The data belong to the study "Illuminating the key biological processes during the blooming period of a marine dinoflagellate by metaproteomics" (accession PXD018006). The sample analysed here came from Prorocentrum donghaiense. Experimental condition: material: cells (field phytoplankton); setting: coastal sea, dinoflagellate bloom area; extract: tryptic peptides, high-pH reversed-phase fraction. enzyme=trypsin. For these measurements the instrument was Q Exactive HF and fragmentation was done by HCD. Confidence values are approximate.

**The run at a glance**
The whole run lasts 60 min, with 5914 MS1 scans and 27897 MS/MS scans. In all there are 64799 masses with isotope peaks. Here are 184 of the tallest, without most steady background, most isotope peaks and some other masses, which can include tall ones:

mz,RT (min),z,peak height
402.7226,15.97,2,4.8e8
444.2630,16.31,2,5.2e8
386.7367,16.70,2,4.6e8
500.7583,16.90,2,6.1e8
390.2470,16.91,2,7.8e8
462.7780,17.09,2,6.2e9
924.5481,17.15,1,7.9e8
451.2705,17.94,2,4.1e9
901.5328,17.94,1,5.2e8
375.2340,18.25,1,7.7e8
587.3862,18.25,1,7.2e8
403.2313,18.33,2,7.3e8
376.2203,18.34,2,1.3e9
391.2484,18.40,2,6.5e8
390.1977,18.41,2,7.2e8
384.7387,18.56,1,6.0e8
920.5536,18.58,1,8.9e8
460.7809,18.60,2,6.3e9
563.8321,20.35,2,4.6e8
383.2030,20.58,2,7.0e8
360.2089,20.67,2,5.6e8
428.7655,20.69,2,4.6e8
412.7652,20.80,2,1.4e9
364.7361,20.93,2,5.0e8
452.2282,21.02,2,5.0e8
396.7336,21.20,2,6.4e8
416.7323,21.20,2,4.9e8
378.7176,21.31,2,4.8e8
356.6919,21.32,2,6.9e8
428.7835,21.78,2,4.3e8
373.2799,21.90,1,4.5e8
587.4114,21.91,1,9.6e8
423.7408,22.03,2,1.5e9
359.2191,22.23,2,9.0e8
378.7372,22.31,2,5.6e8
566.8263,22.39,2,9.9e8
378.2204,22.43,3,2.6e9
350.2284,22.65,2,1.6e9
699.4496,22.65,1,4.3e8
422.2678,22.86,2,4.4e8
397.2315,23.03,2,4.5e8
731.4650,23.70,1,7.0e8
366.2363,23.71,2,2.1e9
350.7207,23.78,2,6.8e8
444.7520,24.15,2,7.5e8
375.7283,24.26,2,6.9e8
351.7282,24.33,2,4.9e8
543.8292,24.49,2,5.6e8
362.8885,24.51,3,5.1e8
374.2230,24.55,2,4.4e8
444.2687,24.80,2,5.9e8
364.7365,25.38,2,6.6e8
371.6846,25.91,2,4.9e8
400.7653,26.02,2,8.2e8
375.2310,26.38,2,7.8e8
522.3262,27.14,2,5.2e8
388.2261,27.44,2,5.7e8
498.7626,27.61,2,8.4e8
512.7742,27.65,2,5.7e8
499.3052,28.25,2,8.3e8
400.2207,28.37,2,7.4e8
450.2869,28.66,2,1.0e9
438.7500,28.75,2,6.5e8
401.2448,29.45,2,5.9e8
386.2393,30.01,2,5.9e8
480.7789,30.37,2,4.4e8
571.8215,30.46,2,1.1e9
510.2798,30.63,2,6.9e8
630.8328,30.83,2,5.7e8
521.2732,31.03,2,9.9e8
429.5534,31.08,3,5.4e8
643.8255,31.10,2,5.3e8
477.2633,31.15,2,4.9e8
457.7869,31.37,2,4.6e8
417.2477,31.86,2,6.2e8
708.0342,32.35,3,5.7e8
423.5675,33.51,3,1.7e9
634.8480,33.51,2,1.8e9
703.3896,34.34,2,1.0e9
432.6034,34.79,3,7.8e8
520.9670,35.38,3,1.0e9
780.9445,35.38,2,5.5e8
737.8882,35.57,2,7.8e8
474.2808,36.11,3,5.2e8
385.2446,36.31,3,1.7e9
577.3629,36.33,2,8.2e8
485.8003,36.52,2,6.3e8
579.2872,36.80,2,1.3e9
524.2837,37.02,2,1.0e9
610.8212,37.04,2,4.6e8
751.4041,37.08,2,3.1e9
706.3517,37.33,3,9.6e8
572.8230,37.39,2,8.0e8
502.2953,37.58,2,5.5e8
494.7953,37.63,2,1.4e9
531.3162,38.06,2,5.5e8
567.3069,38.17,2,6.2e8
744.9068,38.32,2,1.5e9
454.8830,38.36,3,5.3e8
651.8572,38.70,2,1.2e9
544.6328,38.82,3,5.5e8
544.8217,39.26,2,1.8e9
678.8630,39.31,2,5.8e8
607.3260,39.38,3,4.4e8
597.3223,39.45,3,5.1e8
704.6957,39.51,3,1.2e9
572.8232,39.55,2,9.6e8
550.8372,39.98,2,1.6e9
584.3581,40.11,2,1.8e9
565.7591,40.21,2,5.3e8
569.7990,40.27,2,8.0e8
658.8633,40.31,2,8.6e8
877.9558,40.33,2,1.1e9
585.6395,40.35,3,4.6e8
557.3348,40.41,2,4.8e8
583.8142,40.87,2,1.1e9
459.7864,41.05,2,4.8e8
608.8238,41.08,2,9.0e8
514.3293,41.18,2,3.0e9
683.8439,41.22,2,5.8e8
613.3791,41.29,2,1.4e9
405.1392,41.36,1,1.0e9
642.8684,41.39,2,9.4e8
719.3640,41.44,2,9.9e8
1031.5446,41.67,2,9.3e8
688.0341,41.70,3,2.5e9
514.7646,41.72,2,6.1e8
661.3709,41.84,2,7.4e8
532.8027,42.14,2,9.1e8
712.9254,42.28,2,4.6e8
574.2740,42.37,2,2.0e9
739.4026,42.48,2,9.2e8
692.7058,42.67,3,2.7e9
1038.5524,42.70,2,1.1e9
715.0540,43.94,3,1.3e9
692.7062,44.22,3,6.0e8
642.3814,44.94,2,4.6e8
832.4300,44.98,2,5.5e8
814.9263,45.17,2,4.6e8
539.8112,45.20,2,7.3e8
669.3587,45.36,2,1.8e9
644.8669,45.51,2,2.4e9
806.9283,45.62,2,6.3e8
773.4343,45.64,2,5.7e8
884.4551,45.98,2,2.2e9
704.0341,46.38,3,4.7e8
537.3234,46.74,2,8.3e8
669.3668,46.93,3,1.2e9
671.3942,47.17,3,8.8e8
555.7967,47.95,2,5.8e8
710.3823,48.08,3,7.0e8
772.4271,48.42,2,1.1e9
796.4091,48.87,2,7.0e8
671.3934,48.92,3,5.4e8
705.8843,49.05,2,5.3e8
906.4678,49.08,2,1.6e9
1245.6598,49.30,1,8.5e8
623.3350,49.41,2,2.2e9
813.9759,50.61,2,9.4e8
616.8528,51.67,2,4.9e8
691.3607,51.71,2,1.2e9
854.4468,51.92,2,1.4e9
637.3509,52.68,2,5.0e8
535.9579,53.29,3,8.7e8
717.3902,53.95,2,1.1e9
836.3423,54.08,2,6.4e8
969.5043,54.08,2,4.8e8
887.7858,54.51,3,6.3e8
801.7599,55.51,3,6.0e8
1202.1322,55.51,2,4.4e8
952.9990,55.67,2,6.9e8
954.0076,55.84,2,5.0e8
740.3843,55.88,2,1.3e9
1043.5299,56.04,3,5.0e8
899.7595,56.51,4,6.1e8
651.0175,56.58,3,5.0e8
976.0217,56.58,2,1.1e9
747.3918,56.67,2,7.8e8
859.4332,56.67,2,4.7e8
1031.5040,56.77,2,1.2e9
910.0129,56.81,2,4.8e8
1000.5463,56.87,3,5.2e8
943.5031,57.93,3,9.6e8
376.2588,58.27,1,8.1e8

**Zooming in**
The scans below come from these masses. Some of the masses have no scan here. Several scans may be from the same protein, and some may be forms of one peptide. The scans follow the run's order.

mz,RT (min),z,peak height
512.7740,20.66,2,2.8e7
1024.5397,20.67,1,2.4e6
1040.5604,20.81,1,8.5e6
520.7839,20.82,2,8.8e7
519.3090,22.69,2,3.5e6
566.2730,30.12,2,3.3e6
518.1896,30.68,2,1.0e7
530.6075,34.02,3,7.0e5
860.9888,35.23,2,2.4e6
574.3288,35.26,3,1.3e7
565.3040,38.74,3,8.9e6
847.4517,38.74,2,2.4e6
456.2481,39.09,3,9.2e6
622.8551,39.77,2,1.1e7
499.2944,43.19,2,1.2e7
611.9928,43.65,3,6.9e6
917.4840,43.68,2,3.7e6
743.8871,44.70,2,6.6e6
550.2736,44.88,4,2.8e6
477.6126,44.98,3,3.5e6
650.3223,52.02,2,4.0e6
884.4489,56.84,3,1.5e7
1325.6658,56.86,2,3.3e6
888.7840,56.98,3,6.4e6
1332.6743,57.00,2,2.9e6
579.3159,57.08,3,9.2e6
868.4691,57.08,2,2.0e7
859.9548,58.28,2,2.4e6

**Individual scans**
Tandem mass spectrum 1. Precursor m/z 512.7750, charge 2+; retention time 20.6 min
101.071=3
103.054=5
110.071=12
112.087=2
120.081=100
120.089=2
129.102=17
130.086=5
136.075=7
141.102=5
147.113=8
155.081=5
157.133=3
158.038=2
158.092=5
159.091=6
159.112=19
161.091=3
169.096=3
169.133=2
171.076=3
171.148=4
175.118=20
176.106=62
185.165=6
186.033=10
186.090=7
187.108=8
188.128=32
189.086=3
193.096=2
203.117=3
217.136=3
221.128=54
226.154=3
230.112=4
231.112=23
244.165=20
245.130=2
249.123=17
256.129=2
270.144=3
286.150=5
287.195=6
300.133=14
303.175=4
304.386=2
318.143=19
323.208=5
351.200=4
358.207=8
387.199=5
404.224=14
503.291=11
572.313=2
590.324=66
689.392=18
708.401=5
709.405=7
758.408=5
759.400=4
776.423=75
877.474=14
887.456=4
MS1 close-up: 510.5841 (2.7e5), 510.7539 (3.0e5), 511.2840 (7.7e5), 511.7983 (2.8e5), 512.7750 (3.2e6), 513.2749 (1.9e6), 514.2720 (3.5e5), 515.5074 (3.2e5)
Plausible peptides:
- FTSVSVTQR (prob. 99%)
Protein: DUF493 family protein (PCOR1329_LOCUS48386, A0ABN9UGN9, Prorocentrum cordatum)
Assignments: 120.081 is F immonium, 776.423 is y7, 590.324 is y5, 221.128 is a2, 231.112 is b2-H2O, 175.118 is y1, 318.143 is b3-H2O, 159.112 is internal SV-CO, 689.392 is y6, 249.123 is b2, 404.224 is y3, 877.474 is y8, 503.291 is y4, 187.108 is internal SV, 387.199 is y3-NH3, 286.150 is y2-NH3, 158.092 is y1-NH3, 758.408 is y7-H2O, 303.175 is y2, 759.400 is y7-NH3, 230.112 is internal TQ, 189.086 is internal TS, 171.076 is internal TS-H2O, 169.096 is internal SV-H2O, 101.071 is Q immonium, 161.091 is internal TS-CO, 112.087 is R-NH3 immonium, 572.313 is y5-H2O

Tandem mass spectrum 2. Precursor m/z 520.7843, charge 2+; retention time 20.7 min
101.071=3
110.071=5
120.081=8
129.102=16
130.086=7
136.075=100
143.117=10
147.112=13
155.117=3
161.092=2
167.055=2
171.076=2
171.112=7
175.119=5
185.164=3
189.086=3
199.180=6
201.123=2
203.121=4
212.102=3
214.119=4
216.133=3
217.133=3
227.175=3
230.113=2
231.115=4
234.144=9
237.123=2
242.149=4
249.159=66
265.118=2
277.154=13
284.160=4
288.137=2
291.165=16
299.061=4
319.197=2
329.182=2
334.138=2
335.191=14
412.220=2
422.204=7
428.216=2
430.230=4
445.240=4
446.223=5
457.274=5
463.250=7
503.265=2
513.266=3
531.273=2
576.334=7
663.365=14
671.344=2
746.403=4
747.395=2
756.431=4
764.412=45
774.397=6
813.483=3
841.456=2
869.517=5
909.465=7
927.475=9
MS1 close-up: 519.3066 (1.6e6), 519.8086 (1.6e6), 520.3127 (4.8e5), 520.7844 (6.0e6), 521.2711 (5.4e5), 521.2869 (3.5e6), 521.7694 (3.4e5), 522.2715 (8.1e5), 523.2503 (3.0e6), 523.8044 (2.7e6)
Plausible peptides:
- LYTSLQTSK (prob. 99%)
Protein: Eukaryotic translation initiation factor 3 subunit L (PCOR1329_LOCUS17706, A0ABN9R8X0, Prorocentrum cordatum)
Assignments: 136.075 is Y immonium, 249.159 is a2, 764.412 is y7, 129.102 is y1-H2O, 335.191 is y3, 663.365 is y6, 277.154 is b2, 147.112 is y1, 927.475 is y8, 234.144 is y2, 576.334 is y5, 909.465 is y8-H2O, 130.086 is y1-NH3, 463.250 is y4, 446.223 is y4-NH3, 746.403 is y7-H2O, 445.240 is y4-H2O, 242.149 is internal LQ, 430.230 is internal TSLQ, 101.071 is Q immonium, 212.102 is internal QT-H2O, 189.086 is internal TS, 216.133 is y2-H2O, 230.113 is internal QT, 201.123 is internal SL, 265.118 is internal YT, 329.182 is internal SLQ, 237.123 is internal YT-CO, 171.076 is internal TS-H2O, 161.092 is internal TS-CO

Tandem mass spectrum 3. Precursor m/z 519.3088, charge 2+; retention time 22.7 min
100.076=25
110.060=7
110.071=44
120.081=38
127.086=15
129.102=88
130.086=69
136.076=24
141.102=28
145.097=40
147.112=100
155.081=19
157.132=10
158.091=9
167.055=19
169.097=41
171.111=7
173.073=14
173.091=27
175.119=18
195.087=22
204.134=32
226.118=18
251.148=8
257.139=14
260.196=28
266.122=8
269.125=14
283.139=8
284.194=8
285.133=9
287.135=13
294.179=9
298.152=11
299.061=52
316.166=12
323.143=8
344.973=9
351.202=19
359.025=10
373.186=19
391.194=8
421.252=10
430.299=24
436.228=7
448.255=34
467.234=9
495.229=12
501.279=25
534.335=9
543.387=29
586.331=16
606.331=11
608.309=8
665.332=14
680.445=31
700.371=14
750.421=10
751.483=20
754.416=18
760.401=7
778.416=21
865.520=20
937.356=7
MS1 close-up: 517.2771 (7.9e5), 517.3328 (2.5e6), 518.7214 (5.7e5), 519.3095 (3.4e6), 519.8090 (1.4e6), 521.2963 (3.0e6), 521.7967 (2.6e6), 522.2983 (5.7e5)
Plausible peptides:
- ATNAHLGLLK (prob. 99%)
Protein: OBG-type G domain-containing protein (PCOR1329_LOCUS37257, A0ABN9TAK9, Prorocentrum cordatum)
Assignments: 147.112 is y1, 129.102 is y1-H2O, 130.086 is y1-NH3, 110.071 is H immonium, 145.097 is a2, 680.445 is y6, 543.387 is y5, 260.196 is y2, 173.091 is b2, 430.299 is y4, 778.416 is b8, 751.483 is y7, 865.520 is y8, 155.081 is b2-H2O, 269.125 is b3-H2O, 665.332 is b7, 287.135 is b3, 495.229 is b5, 750.421 is a8, 421.252 is internal HLGL, 467.234 is a5, 251.148 is internal HL, 323.143 is internal NAH, 608.309 is b6, 284.194 is internal LGL, 436.228 is internal NAHL, 171.111 is internal LG, 760.401 is b8-H2O

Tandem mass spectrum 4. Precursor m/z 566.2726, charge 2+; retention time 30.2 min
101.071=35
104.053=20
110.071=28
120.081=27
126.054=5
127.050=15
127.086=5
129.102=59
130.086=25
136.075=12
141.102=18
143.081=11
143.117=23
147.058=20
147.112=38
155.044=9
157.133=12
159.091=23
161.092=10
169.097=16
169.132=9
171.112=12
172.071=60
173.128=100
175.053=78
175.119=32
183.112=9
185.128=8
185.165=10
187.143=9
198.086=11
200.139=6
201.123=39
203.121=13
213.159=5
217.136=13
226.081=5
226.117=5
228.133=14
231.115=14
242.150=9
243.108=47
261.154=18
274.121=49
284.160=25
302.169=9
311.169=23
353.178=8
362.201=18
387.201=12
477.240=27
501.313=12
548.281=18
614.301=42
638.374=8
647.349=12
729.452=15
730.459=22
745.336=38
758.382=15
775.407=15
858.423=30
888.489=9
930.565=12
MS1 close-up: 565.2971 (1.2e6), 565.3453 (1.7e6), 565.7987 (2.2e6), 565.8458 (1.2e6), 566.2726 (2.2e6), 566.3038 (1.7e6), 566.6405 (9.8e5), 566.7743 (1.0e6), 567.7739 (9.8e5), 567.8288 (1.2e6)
Plausible peptides:
- (carb)-MVLMHSNTR (prob. 85%)
Protein: Elongation factor G (PCOR1329_LOCUS71859, A0ABN9WYW4, Prorocentrum cordatum)
Assignments: 175.053 is b1, 274.121 is b2, 614.301 is y5, 745.336 is y6, 175.119 is y1, 858.423 is y7, 110.071 is H immonium, 477.240 is y4, 104.053 is M immonium, 147.058 is a1, 387.201 is b3

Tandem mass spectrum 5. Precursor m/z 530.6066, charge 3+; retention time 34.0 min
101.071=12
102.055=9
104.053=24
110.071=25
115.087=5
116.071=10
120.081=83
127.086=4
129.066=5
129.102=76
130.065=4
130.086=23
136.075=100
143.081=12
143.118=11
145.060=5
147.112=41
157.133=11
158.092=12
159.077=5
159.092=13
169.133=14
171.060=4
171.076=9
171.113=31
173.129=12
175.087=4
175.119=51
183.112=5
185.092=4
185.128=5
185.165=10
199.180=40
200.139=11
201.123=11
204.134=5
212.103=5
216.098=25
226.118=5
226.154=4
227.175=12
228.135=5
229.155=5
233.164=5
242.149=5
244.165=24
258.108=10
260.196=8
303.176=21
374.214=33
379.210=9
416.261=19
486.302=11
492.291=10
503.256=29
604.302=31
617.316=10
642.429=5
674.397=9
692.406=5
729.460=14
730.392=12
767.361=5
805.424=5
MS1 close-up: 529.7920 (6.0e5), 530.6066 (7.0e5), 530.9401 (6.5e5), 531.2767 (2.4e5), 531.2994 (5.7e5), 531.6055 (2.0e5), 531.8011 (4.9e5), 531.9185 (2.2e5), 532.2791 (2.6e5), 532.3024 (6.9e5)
Plausible peptides:
- LAGHLISMYTEAGAR (prob. 99%)
Protein: DNA replication licensing factor MCM4 (PCOR1329_LOCUS11499, A0ABN9QFS5, Prorocentrum cordatum)
Assignments: 136.075 is Y immonium, 175.119 is y1, 374.214 is y4, 604.302 is y6, 503.256 is y5, 110.071 is H immonium, 104.053 is M immonium, 303.176 is y3, 158.092 is y1-NH3, 157.133 is a2, 492.291 is b5, 258.108 is internal EAG, 674.397 is b7-H2O, 102.055 is E immonium, 379.210 is b4, 185.128 is b2, 242.149 is b3, 767.361 is y7, 692.406 is b7

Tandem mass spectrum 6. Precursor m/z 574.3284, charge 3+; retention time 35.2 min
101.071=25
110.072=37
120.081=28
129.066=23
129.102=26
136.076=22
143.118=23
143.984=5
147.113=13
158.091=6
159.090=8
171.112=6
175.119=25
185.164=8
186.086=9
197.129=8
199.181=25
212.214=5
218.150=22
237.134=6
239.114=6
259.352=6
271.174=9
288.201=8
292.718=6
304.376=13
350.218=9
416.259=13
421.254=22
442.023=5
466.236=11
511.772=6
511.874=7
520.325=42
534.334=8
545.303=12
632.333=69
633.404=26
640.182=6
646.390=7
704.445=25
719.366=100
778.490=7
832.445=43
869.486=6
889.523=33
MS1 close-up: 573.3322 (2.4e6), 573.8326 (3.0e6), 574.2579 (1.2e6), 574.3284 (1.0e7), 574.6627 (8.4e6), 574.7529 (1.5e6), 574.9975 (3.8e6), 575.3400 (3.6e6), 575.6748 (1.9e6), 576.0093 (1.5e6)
Plausible peptides:
- AVLHVIAGQLSSEQIR (prob. 99%)
Protein: Protein kinase domain-containing protein (PCOR1329_LOCUS76844, A0ABN9XHV2, Prorocentrum cordatum)
Assignments: 719.366 is y6, 632.333 is y5, 832.445 is y7, 520.325 is b5, 110.072 is H immonium, 889.523 is b9, 633.404 is b6, 704.445 is b7, 101.071 is Q immonium, 175.119 is y1, 143.118 is a2, 129.066 is internal AG, 421.254 is b4, 416.259 is y3, 545.303 is y4, 271.174 is y2-NH3, 186.086 is internal GQ, 350.218 is internal VLH, 288.201 is y2, 158.091 is y1-NH3, 171.112 is b2, 237.134 is internal HV

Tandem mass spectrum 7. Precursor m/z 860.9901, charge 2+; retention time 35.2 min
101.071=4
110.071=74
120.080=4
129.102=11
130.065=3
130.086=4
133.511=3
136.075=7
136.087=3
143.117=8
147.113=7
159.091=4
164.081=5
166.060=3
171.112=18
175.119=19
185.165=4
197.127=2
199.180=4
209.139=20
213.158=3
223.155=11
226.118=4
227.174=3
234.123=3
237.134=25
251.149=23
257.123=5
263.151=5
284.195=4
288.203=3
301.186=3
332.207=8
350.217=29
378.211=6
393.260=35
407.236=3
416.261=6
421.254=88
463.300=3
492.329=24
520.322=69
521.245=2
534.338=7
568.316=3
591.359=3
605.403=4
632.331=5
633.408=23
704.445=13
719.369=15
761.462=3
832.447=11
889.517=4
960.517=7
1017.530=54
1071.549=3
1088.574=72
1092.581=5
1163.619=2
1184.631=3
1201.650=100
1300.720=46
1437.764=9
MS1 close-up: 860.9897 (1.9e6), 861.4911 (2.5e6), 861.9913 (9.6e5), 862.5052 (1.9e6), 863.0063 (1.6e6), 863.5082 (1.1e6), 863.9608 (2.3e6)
Same neutral mass as scan 6, at another charge and at about the same time. Shared peaks include that scan's b7, b9, y1, y2, y3, y5, y6 and y7.
Plausible peptides:
- AVLHVIAGQLSSEQIR (prob. 99%)
Protein: Protein kinase domain-containing protein (PCOR1329_LOCUS76844, A0ABN9XHV2, Prorocentrum cordatum)
Assignments: 1201.650 is y11, 421.254 is b4, 110.071 is H immonium, 1088.574 is y10, 520.322 is b5, 1017.530 is y9, 1300.720 is y12, 393.260 is a4, 350.217 is internal VLH, 237.134 is internal HV, 492.329 is a5, 251.149 is internal LH, 633.408 is b6, 209.139 is internal HV-CO, 175.119 is y1, 171.112 is b2, 719.369 is y6, 704.445 is b7, 223.155 is internal LH-CO, 832.447 is y7, 1437.764 is y13, 143.117 is a2, 960.517 is y8, 416.261 is y3, 257.123 is internal AGQ, 632.331 is y5, 284.195 is b3, 185.165 is internal VL-CO, 889.517 is b9, 101.071 is Q immonium, 1184.631 is y11-NH3, 1071.549 is y10-NH3, 463.300 is internal LHVI, 288.203 is y2, 761.462 is b8, 213.158 is internal VL

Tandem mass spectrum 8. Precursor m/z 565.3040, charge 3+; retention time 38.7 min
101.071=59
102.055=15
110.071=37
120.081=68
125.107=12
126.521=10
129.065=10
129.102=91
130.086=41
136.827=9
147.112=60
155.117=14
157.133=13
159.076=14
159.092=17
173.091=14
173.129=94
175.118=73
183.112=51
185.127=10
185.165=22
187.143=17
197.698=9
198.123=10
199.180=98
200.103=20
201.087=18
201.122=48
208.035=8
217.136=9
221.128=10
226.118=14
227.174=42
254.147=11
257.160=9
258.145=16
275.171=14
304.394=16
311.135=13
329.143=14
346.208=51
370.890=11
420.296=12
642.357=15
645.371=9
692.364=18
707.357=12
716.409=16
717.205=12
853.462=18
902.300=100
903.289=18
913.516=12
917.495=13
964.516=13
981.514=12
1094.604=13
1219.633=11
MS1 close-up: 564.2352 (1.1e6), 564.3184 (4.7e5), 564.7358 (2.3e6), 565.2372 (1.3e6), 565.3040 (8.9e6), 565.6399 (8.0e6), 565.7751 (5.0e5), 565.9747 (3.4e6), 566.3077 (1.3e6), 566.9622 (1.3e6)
Plausible peptides:
- LSAEQALQHAWIAQK (prob. 99%)
Protein: Protein kinase domain-containing protein (PCOR1329_LOCUS76844, A0ABN9XHV2, Prorocentrum cordatum)
Assignments: 173.129 is a2, 129.102 is y1-H2O, 147.112 is y1, 101.071 is Q immonium, 346.208 is y3, 183.112 is b2-H2O, 201.122 is b2, 130.086 is y1-NH3, 110.071 is H immonium, 853.462 is y7, 159.092 is W immonium, 258.145 is y2-NH3, 716.409 is y6, 102.055 is E immonium, 329.143 is internal AEQ, 275.171 is y2, 1094.604 is y9, 311.135 is internal AEQ-H2O, 981.514 is y8, 254.147 is b3-H2O, 645.371 is y5, 257.160 is y2-H2O

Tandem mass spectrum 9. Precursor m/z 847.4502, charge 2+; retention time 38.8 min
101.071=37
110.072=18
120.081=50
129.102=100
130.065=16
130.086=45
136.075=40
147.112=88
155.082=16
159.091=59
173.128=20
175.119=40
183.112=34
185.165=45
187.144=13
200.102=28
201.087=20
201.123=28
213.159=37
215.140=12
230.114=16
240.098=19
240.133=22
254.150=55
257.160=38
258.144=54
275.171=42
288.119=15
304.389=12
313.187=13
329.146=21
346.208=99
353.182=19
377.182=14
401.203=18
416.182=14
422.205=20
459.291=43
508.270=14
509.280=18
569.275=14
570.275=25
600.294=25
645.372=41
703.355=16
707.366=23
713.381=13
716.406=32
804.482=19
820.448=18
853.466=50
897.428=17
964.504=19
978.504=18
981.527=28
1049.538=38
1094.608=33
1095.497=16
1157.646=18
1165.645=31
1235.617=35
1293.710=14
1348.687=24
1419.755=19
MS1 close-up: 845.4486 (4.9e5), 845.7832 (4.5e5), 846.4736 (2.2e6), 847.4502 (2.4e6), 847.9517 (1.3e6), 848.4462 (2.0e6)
Same neutral mass as scan 8, in a different charge state and at about the same time. Recurring here: scan 8's y1, y2, y3, y5, y6, y7, y8 and y9.
Plausible peptides:
- LSAEQALQHAWIAQK (prob. 99%)
Protein: Protein kinase domain-containing protein (PCOR1329_LOCUS76844, A0ABN9XHV2, Prorocentrum cordatum)
Assignments: 129.102 is y1-H2O, 346.208 is y3, 147.112 is y1, 159.091 is W immonium, 254.150 is b3-H2O, 258.144 is y2-NH3, 853.466 is y7, 130.086 is y1-NH3, 459.291 is y4, 275.171 is y2, 645.372 is y5, 257.160 is y2-H2O, 1049.538 is b10, 101.071 is Q immonium, 1235.617 is b11, 183.112 is b2-H2O, 1094.608 is y9, 716.406 is y6, 1165.645 is y10, 200.102 is internal QA, 201.123 is b2, 981.527 is y8, 600.294 is b6, 1348.687 is b12, 329.146 is internal AEQ, 173.128 is a2, 201.087 is internal AE, 964.504 is y8-NH3, 401.203 is b4, 110.072 is H immonium, 978.504 is b9, 703.355 is y12-NH3++, 288.119 is internal SAE, 1293.710 is y11, 313.187 is internal QAL, 713.381 is b7

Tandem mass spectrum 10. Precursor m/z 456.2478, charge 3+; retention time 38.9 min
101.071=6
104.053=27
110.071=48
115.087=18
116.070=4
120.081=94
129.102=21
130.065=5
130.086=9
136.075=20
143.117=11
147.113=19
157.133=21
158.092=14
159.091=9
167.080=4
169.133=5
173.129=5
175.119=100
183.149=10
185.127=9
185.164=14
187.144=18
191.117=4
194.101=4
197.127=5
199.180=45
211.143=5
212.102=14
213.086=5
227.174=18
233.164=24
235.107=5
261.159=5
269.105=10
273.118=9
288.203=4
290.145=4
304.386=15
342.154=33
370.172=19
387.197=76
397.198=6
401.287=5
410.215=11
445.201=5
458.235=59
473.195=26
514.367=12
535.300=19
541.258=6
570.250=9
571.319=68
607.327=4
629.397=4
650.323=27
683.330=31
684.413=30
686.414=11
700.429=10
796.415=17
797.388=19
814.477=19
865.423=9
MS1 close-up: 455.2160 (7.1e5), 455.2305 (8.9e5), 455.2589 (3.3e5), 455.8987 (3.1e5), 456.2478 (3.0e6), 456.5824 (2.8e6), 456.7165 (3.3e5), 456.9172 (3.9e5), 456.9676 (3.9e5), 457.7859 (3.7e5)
Plausible peptides:
- FGHMPLILAPDR (prob. 99%)
Protein: glutamate--tRNA ligase (PCOR1329_LOCUS78799, A0ABN9XQ64, Prorocentrum cordatum)
Assignments: 175.119 is y1, 120.081 is F immonium, 387.197 is y3, 571.319 is y5, 458.235 is y4, 110.071 is H immonium, 199.180 is internal LI-CO, 342.154 is b3, 683.330 is b6, 104.053 is M immonium, 473.195 is b4, 157.133 is internal LA-CO, 370.172 is y3-NH3, 227.174 is internal LI, 796.415 is b7, 158.092 is y1-NH3, 183.149 is internal PL-CO, 269.105 is internal HM, 273.118 is y2-NH3, 185.127 is internal LA, 570.250 is b5, 445.201 is a4, 211.143 is internal PL, 213.086 is internal PD, 194.101 is y3++, 290.145 is y2

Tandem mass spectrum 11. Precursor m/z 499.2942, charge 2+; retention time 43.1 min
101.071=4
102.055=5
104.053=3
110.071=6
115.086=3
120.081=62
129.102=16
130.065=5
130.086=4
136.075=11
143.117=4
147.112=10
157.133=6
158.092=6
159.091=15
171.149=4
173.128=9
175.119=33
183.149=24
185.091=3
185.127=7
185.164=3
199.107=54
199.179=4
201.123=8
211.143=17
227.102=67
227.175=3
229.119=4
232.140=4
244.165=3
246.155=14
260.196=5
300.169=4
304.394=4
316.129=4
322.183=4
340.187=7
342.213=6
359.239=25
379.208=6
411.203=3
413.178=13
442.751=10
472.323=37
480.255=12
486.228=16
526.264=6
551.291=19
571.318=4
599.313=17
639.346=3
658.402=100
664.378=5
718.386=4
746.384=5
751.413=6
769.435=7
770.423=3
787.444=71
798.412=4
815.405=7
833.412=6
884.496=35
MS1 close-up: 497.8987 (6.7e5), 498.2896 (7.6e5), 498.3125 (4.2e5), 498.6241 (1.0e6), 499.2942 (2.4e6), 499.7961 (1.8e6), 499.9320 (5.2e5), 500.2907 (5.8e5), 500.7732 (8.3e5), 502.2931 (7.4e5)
Plausible peptides:
- LPEWLLAR (prob. 99%)
Protein: Uncharacterized protein (PCOR1329_LOCUS13095, A0ABN9QLX5, Prorocentrum cordatum)
Assignments: 658.402 is y5, 787.444 is y6, 227.102 is internal PE, 199.107 is internal PE-CO, 472.323 is y4, 884.496 is y7, 175.119 is y1, 359.239 is y3, 183.149 is a2, 211.143 is b2, 159.091 is W immonium, 246.155 is y2, 413.178 is internal PEW, 442.751 is y7++, 769.435 is y6-H2O, 340.187 is b3, 185.127 is internal LA, 158.092 is y1-NH3, 342.213 is y3-NH3, 526.264 is b4, 157.133 is internal LA-CO, 102.055 is E immonium, 199.179 is internal LL-CO, 316.129 is internal EW, 300.169 is internal WL, 227.175 is internal LL, 639.346 is b5, 770.423 is y6-NH3

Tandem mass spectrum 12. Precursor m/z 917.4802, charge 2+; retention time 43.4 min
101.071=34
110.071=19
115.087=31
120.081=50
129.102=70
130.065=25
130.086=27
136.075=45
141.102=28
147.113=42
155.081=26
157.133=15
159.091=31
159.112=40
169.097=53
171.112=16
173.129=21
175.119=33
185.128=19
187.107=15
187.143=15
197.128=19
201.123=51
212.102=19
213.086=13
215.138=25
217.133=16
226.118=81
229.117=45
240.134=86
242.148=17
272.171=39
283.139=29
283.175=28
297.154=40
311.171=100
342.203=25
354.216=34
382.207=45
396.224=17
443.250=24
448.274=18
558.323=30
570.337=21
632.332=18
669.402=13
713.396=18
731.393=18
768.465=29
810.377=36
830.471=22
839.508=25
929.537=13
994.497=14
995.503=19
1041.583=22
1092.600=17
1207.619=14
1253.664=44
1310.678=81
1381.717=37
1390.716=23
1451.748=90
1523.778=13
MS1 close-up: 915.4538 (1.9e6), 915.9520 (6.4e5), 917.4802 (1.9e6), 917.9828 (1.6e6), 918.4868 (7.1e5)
Plausible peptides:
- GLGPQAGPDAMGLVGQLPR (prob. 90%)
Protein: CID domain-containing protein (PCOR1329_LOCUS5401, A0ABN9PRU0, Prorocentrum cordatum)
Assignments: 1310.678 is y13, 1253.664 is y12, 272.171 is y2, 1381.717 is y14, 101.071 is Q immonium, 175.119 is y1, 839.508 is y8, 1041.583 is y10, 570.337 is y5, 171.112 is b2, 669.402 is y6

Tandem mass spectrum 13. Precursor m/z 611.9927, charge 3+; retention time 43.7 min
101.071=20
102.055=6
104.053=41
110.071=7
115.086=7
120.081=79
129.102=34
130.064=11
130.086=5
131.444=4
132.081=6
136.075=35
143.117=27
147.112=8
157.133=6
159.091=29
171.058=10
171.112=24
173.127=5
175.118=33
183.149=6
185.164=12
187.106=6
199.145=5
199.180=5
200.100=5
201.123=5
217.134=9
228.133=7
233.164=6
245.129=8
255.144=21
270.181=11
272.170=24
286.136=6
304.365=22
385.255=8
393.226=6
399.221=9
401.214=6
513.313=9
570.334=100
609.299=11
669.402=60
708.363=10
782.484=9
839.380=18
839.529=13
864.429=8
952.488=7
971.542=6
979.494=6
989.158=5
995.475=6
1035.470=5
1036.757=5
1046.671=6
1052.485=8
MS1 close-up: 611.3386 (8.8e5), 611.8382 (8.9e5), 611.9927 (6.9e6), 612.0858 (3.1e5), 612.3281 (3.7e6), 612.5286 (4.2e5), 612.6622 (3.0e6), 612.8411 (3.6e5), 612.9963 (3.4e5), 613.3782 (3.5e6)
The same neutral mass as scan 12, at another charge and at about the same time. Recurring here: scan 12's b2, y1, y2, y5 and y6.
Plausible peptides:
- GLGPQAGPDAMGLVGQLPR (prob. 99%)
Protein: CID domain-containing protein (PCOR1329_LOCUS5401, A0ABN9PRU0, Prorocentrum cordatum)
Assignments: 570.334 is y5, 669.402 is y6, 104.053 is M immonium, 175.118 is y1, 143.117 is a2, 272.170 is y2, 171.112 is b2, 255.144 is y2-NH3, 101.071 is Q immonium, 270.181 is internal GLV, 513.313 is y4, 782.484 is y7, 385.255 is y3, 1052.485 is b12, 228.133 is b3

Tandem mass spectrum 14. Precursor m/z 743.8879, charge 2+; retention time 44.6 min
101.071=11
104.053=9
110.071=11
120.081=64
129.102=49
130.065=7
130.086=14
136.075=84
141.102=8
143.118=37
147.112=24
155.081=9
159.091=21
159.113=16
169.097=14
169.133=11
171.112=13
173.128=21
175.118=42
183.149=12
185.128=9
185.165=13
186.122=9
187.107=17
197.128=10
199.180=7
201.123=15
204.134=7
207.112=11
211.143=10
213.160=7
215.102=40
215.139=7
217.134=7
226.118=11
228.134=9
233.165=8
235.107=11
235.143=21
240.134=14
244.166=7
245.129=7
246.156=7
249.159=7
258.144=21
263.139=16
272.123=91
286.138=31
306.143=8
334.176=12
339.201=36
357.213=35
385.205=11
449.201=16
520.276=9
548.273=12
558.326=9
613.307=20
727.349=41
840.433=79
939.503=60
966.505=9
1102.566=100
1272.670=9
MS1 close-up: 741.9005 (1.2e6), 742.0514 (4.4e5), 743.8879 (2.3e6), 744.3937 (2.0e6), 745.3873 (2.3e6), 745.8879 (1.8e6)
Plausible peptides:
- VDGIYVINGFYAR (prob. 99%)
Protein: Uncharacterized protein (PCOR1329_LOCUS17962, A0ABN9R668, Prorocentrum cordatum)
Assignments: 1102.566 is y9, 272.123 is b3, 136.075 is Y immonium, 840.433 is y7, 120.081 is F immonium, 939.503 is y8, 175.118 is y1, 727.349 is y6, 215.102 is b2, 143.118 is internal GI-CO, 357.213 is a4, 286.138 is internal DGI, 235.143 is internal YV-CO, 613.307 is y5, 187.107 is a2, 263.139 is internal YV, 449.201 is internal DGIY, 185.165 is internal VI-CO, 171.112 is internal GI, 548.273 is b5, 334.176 is internal GIY, 207.112 is internal YA-CO, 235.107 is internal YA, 385.205 is b4, 1272.670 is y11, 228.134 is internal IN, 520.276 is a5, 246.156 is y2, 213.160 is internal VI

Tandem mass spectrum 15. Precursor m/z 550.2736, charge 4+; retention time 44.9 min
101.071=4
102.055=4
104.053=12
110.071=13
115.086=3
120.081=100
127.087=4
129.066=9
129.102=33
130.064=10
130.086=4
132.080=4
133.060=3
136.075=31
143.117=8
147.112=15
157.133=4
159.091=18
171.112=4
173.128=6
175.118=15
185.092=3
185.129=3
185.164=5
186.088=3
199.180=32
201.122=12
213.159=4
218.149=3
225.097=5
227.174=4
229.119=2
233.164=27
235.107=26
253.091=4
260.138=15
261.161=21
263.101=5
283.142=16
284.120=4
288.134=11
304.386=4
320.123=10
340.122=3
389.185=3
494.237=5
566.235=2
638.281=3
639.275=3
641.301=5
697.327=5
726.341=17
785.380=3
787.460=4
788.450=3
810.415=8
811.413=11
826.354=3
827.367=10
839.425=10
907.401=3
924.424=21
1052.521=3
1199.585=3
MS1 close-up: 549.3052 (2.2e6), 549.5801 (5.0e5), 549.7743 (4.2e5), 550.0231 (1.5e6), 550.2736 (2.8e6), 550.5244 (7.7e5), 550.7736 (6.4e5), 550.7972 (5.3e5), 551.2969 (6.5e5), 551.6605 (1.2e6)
Plausible peptides:
- IIDFGLSHDFKPGEFMSTR at M+1 (prob. 99%)
Protein: Protein kinase domain-containing protein (PCOR1329_LOCUS76844, A0ABN9XHV2, Prorocentrum cordatum)
Assignments: 120.081 is F immonium, 199.180 is a2, 924.424 is y8, 726.341 is y12++, 175.118 is y1, 110.071 is H immonium, 104.053 is M immonium, 320.123 is internal DFG, 827.367 is y7, 641.301 is y5, 494.237 is y4, 227.174 is b2, 102.055 is E immonium, 340.122 is internal SHD, 1052.521 is y9, 1199.585 is y10, 907.401 is y8-NH3

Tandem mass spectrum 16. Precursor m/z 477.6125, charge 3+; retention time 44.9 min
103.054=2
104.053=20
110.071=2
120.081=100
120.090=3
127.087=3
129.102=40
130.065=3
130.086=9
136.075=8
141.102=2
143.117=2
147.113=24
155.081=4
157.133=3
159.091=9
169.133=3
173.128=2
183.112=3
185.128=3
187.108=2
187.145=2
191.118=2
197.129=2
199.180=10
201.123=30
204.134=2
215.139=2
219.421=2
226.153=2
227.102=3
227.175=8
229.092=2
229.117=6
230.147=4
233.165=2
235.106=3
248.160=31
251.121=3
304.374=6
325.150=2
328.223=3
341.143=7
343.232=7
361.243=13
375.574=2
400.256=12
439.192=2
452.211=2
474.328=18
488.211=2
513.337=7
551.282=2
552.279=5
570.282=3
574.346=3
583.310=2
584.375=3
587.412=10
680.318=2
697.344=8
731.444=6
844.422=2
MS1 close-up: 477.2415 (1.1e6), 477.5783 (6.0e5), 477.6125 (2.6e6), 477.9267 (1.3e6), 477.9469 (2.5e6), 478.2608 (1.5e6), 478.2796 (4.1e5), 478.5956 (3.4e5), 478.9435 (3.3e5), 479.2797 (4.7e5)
Plausible peptides:
- DLKPENFLLLTK (prob. 99%)
Protein: Protein kinase domain-containing protein (PCOR1329_LOCUS76844, A0ABN9XHV2, Prorocentrum cordatum)
Assignments: 120.081 is F immonium, 129.102 is y1-H2O, 248.160 is y2, 201.123 is a2, 147.113 is y1, 474.328 is y4, 361.243 is y3, 199.180 is internal LL-CO, 587.412 is y5, 130.086 is y1-NH3, 697.344 is b6, 227.175 is internal LL, 341.143 is internal PEN, 343.232 is y3-H2O, 229.117 is b2, 230.147 is y2-H2O, 227.102 is internal PE, 328.223 is internal LLT, 680.318 is b6-NH3, 215.139 is internal LT, 583.310 is b5, 187.145 is internal LT-CO, 197.129 is internal LT-H2O, 844.422 is b7, 488.211 is internal PENF, 226.153 is internal KP

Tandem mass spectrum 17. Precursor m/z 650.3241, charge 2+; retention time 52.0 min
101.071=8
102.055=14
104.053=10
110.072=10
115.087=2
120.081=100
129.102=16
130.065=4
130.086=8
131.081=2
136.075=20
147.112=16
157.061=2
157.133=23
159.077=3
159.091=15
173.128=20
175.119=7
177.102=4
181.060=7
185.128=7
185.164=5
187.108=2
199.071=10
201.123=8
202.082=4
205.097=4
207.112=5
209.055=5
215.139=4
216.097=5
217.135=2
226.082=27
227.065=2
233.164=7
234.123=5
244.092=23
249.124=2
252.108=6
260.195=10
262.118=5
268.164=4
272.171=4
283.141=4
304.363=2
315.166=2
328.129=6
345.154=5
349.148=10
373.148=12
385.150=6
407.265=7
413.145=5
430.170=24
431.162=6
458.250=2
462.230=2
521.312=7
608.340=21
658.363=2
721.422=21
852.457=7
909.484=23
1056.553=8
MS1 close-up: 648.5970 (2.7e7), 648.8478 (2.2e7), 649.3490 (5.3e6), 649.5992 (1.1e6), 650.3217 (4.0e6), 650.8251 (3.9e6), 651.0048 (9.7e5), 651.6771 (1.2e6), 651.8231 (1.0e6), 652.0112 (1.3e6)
Plausible peptides:
- ENFGMLSNFLK (prob. 99%)
Protein: DNA topoisomerase (PCOR1329_LOCUS33758, A0ABN9SYD0, Prorocentrum cordatum)
Assignments: 120.081 is F immonium, 226.082 is b2-H2O, 430.170 is b4-H2O, 244.092 is b2, 909.484 is y8, 721.422 is y6, 608.340 is y5, 173.128 is internal LS-CO, 129.102 is y1-H2O, 147.112 is y1, 102.055 is a1, 373.148 is b3-H2O, 349.148 is internal SNF, 260.195 is y2, 104.053 is M immonium, 130.086 is y1-NH3, 1056.553 is y9, 201.123 is internal LS, 521.312 is y4, 852.457 is y7, 407.265 is y3, 234.123 is internal NF-CO, 262.118 is internal NF, 216.097 is a2, 202.082 is internal SN, 177.102 is internal FG-CO, 205.097 is internal FG, 227.065 is b2-NH3, 315.166 is internal LSN

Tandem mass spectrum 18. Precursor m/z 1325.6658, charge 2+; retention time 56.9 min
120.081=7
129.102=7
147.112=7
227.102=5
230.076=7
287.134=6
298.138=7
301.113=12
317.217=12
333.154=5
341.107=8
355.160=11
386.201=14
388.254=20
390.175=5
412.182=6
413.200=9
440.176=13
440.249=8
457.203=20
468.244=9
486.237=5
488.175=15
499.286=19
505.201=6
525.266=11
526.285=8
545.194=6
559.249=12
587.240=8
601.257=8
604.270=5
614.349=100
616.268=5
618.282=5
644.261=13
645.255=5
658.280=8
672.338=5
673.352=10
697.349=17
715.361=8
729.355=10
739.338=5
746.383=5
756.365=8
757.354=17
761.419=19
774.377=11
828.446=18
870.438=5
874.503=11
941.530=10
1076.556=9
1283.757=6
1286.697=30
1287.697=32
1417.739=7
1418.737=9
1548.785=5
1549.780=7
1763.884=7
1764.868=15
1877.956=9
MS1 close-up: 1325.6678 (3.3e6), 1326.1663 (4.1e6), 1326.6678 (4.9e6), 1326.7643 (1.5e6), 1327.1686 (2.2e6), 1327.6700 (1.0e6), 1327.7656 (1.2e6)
Plausible peptides:
- GVDNAFGIIGSAMMPISDLFPEAGIK (prob. 99%)
Protein: sulfoacetaldehyde acetyltransferase (PCOR1329_LOCUS12455, A0ABN9QJ84, Prorocentrum cordatum)
Assignments: 614.349 is y6, 1287.697 is y12 isotope, 1286.697 is y12, 457.203 is b5, 388.254 is y4, 761.419 is y7, 499.286 is y5-H2O, 757.354 is b8-NH3, 644.261 is b7-NH3, 440.176 is b5-NH3, 317.217 is y3, 301.113 is internal DNA, 874.503 is y8, 774.377 is b8, 355.160 is internal PEAG, 673.352 is internal PISDLF, 468.244 is internal PEAGI, 1076.556 is y10, 413.200 is internal PISD, 1418.737 is y13 isotope, 587.240 is b6-NH3, 756.365 is b8-H2O, 526.285 is internal PISDL, 1417.739 is y13, 129.102 is a2, 230.076 is internal DN, 147.112 is y1, 1549.780 is y14 isotope, 298.138 is internal PEA, 120.081 is F immonium, 604.270 is b6, 227.102 is internal PE, 390.175 is internal NAFG, 870.438 is b9-NH3, 746.383 is a8, 1548.785 is y14, 333.154 is internal NAF

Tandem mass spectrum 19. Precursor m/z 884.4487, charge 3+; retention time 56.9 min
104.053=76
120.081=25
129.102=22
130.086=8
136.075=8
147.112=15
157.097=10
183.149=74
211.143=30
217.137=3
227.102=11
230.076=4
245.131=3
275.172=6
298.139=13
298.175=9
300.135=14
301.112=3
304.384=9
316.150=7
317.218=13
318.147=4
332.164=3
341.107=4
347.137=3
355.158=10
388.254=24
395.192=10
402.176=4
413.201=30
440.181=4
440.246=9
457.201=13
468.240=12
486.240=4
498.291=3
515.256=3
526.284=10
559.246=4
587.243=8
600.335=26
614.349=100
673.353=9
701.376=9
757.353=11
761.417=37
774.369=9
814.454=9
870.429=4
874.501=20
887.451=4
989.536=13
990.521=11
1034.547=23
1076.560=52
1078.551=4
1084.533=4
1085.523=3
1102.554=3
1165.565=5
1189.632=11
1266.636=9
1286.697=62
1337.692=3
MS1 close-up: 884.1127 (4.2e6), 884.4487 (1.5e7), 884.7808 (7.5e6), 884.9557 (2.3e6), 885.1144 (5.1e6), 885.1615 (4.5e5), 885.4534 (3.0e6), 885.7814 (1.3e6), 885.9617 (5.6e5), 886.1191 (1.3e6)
Plausible peptides:
- GVDNAFGIIGSAMMPISDLFPEAGIK at M+1 (prob. 99%)
Protein: sulfoacetaldehyde acetyltransferase (PCOR1329_LOCUS12455, A0ABN9QJ84, Prorocentrum cordatum)
Assignments: 614.349 is y6, 104.053 is M immonium, 183.149 is internal PI-CO, 1286.697 is y12, 1076.560 is y10, 761.417 is y7, 211.143 is internal PI, 413.201 is internal PISD, 120.081 is F immonium, 388.254 is y4, 129.102 is a2, 874.501 is y8, 147.112 is y1, 457.201 is b5, 989.536 is y9, 317.218 is y3, 298.139 is internal PEA, 757.353 is b8-NH3, 1189.632 is y11, 227.102 is internal PE, 526.284 is internal PISDL, 157.097 is b2, 355.158 is internal PEAG, 673.353 is internal PISDLF, 774.369 is b8, 298.175 is internal PIS, 587.243 is b6-NH3, 130.086 is y1-NH3, 316.150 is internal ISD, 440.181 is b5-NH3, 1084.533 is b12-H2O, 230.076 is internal DN, 870.429 is b9-NH3, 887.451 is b9, 301.112 is internal DNA, 1102.554 is b12, 347.137 is internal GSAM, 1085.523 is b12-NH3

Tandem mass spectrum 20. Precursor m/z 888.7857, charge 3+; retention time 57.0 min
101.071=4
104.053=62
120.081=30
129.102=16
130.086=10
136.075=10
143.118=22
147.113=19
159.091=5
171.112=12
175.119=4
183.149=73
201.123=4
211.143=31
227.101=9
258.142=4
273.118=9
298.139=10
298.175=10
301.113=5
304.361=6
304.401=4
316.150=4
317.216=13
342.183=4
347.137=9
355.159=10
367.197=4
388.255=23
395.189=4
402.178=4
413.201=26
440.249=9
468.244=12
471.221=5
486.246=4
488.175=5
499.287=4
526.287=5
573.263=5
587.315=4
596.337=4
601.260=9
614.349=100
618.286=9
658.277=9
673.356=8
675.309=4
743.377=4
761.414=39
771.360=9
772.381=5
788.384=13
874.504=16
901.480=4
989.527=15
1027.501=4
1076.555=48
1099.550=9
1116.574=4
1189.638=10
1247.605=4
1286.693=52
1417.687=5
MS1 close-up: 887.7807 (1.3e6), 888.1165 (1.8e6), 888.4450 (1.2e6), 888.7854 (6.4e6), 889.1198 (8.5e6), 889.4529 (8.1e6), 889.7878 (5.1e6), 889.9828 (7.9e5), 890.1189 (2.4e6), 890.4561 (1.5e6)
Plausible peptides: no confident match

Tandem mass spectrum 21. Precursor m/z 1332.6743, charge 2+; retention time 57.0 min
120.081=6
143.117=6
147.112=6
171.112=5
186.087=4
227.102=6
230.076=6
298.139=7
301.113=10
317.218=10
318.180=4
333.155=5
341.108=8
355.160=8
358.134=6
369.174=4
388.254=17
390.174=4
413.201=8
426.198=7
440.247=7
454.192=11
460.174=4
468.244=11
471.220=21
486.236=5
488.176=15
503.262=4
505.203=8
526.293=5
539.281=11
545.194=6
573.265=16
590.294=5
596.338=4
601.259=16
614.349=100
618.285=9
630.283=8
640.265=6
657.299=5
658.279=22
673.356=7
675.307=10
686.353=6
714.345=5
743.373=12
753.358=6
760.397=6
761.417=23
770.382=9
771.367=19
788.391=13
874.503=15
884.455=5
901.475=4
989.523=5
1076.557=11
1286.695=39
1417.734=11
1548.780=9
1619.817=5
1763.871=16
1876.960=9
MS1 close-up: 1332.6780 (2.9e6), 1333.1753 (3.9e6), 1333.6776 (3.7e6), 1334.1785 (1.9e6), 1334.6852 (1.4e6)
Plausible peptides: unassigned

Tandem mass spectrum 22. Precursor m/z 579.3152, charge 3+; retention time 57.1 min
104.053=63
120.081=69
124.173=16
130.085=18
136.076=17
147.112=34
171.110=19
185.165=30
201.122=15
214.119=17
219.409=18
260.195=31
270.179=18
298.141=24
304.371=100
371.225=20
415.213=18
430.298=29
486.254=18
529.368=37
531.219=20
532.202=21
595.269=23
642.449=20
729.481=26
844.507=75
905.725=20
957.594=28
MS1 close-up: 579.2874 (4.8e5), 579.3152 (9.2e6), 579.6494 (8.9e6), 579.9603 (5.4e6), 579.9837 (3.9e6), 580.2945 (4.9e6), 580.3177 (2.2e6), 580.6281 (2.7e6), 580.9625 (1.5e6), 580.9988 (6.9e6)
Plausible peptides:
- QGFDTMVLDSLVAVLK (prob. 99%)
Protein: Uncharacterized protein (PCOR1329_LOCUS56221, A0ABN9VBA3, Prorocentrum cordatum)
Assignments: 844.507 is y8, 120.081 is F immonium, 104.053 is M immonium, 529.368 is y5, 147.112 is y1, 260.195 is y2, 430.298 is y4, 957.594 is y9, 729.481 is y7, 532.202 is b5-NH3, 642.449 is y6, 371.225 is internal SLVA, 531.219 is b5-H2O, 171.110 is internal VA, 270.179 is internal VAV, 415.213 is internal VLDS, 130.085 is y1-NH3, 201.122 is internal SL

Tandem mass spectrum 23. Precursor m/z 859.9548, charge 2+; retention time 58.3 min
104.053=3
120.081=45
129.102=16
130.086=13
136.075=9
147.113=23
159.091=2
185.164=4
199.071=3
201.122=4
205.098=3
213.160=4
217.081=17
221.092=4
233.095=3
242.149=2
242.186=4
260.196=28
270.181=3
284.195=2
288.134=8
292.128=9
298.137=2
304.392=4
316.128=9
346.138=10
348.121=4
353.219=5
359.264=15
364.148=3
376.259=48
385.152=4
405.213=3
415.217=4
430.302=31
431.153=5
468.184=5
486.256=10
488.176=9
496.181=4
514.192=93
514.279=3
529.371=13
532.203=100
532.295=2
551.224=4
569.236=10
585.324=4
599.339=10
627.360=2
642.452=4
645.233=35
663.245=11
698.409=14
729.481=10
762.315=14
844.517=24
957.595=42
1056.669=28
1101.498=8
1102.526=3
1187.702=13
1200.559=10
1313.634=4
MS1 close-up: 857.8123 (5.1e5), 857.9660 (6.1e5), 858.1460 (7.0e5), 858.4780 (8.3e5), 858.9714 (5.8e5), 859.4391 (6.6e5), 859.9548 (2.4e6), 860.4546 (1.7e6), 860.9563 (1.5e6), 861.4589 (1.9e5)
Relative to scan 22, this peptide measures about 17.03 Da lighter. The peaks in common include that scan's y1, y2, y4, y5, y6, y7, y8 and y9.
Plausible peptides:
- (pyro)-QGFDTMVLDSLVAVLK (prob. 99%)
Protein: Uncharacterized protein (PCOR1329_LOCUS56221, A0ABN9VBA3, Prorocentrum cordatum)
Assignments: 532.203 is b5, 514.192 is b5-H2O, 120.081 is F immonium, 957.595 is y9, 645.233 is b6-H2O, 430.302 is y4, 1056.669 is y10, 260.196 is y2, 844.517 is y8, 147.113 is y1, 217.081 is internal DT, 129.102 is y1-H2O, 359.264 is y3, 762.315 is b7, 130.086 is y1-NH3, 1187.702 is y11, 529.371 is y5, 663.245 is b6, 346.138 is internal FDT-H2O, 729.481 is y7, 316.128 is b3, 288.134 is a3, 431.153 is b4, 242.186 is y2-H2O, 213.160 is internal VL, 185.164 is internal VL-CO, 201.122 is internal SL, 415.217 is internal VLDS, 348.121 is internal DTM, 642.452 is y6, 233.095 is internal TM, 104.053 is M immonium, 364.148 is internal FDT, 199.071 is internal DT-H2O, 205.098 is internal GF, 270.181 is internal VAV, 284.195 is internal LVA

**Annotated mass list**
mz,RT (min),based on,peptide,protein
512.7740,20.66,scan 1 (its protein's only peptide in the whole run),FTSVSVTQR,DUF493 family protein (A0ABN9UGN9) (rests on one peptide)
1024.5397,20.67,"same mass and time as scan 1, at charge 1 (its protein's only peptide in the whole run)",FTSVSVTQR,DUF493 family protein (A0ABN9UGN9) (rests on one peptide)
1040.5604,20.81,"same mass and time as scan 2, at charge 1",LYTSLQTSK,Eukaryotic translation initiation factor 3 subunit L (A0ABN9R8X0)
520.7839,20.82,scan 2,LYTSLQTSK,Eukaryotic translation initiation factor 3 subunit L (A0ABN9R8X0)
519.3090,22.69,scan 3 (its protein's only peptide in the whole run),ATNAHLGLLK,OBG-type G domain-containing protein (A0ABN9TAK9) (rests on one peptide)
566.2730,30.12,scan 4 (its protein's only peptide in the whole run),(carb)-MVLMHSNTR,Elongation factor G (A0ABN9WYW4) (rests on one peptide)
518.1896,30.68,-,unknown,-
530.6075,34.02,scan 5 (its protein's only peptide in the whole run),LAGHLISMYTEAGAR,DNA replication licensing factor MCM4 (A0ABN9QFS5) (rests on one peptide)
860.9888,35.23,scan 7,AVLHVIAGQLSSEQIR,Protein kinase domain-containing protein (A0ABN9XHV2)
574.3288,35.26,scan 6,AVLHVIAGQLSSEQIR,Protein kinase domain-containing protein (A0ABN9XHV2)
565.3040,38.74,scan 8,LSAEQALQHAWIAQK,Protein kinase domain-containing protein (A0ABN9XHV2)
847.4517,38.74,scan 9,LSAEQALQHAWIAQK,Protein kinase domain-containing protein (A0ABN9XHV2)
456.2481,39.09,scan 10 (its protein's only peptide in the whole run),FGHMPLILAPDR,glutamate--tRNA ligase (A0ABN9XQ64) (rests on one peptide)
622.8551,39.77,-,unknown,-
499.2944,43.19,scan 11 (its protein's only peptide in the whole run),LPEWLLAR,Uncharacterized protein (A0ABN9QLX5) (rests on one peptide)
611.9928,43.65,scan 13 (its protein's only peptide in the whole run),GLGPQAGPDAMGLVGQLPR,CID domain-containing protein (A0ABN9PRU0) (rests on one peptide)
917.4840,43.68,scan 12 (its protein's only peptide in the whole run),GLGPQAGPDAMGLVGQLPR,CID domain-containing protein (A0ABN9PRU0) (rests on one peptide)
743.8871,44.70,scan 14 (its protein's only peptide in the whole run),VDGIYVINGFYAR,Uncharacterized protein (A0ABN9R668) (rests on one peptide)
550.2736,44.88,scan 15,IIDFGLSHDFKPGEFMSTR at M+1,Protein kinase domain-containing protein (A0ABN9XHV2)
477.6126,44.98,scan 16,DLKPENFLLLTK,Protein kinase domain-containing protein (A0ABN9XHV2)
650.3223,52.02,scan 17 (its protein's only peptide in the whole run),ENFGMLSNFLK,DNA topoisomerase (A0ABN9SYD0) (rests on one peptide)
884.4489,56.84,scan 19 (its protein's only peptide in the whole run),GVDNAFGIIGSAMMPISDLFPEAGIK at M+1,sulfoacetaldehyde acetyltransferase (A0ABN9QJ84) (rests on one peptide)
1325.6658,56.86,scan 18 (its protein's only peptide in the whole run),GVDNAFGIIGSAMMPISDLFPEAGIK,sulfoacetaldehyde acetyltransferase (A0ABN9QJ84) (rests on one peptide)
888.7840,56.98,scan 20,unknown,-
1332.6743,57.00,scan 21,unknown,-
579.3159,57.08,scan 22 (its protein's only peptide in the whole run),QGFDTMVLDSLVAVLK,Uncharacterized protein (A0ABN9VBA3) (rests on one peptide)
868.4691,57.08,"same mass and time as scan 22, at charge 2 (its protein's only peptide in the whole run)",QGFDTMVLDSLVAVLK,Uncharacterized protein (A0ABN9VBA3) (rests on one peptide)
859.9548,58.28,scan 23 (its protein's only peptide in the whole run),(pyro)-QGFDTMVLDSLVAVLK,Uncharacterized protein (A0ABN9VBA3) (rests on one peptide)

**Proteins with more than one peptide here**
- Scans 6, 7, 8, 9, 15 and 16: 4 peptides of Protein kinase domain-containing protein (PCOR1329_LOCUS76844, A0ABN9XHV2, Prorocentrum cordatum). These scans cover residues 178-189, 199-217, 303-317 and 346-361 of its 404 residues.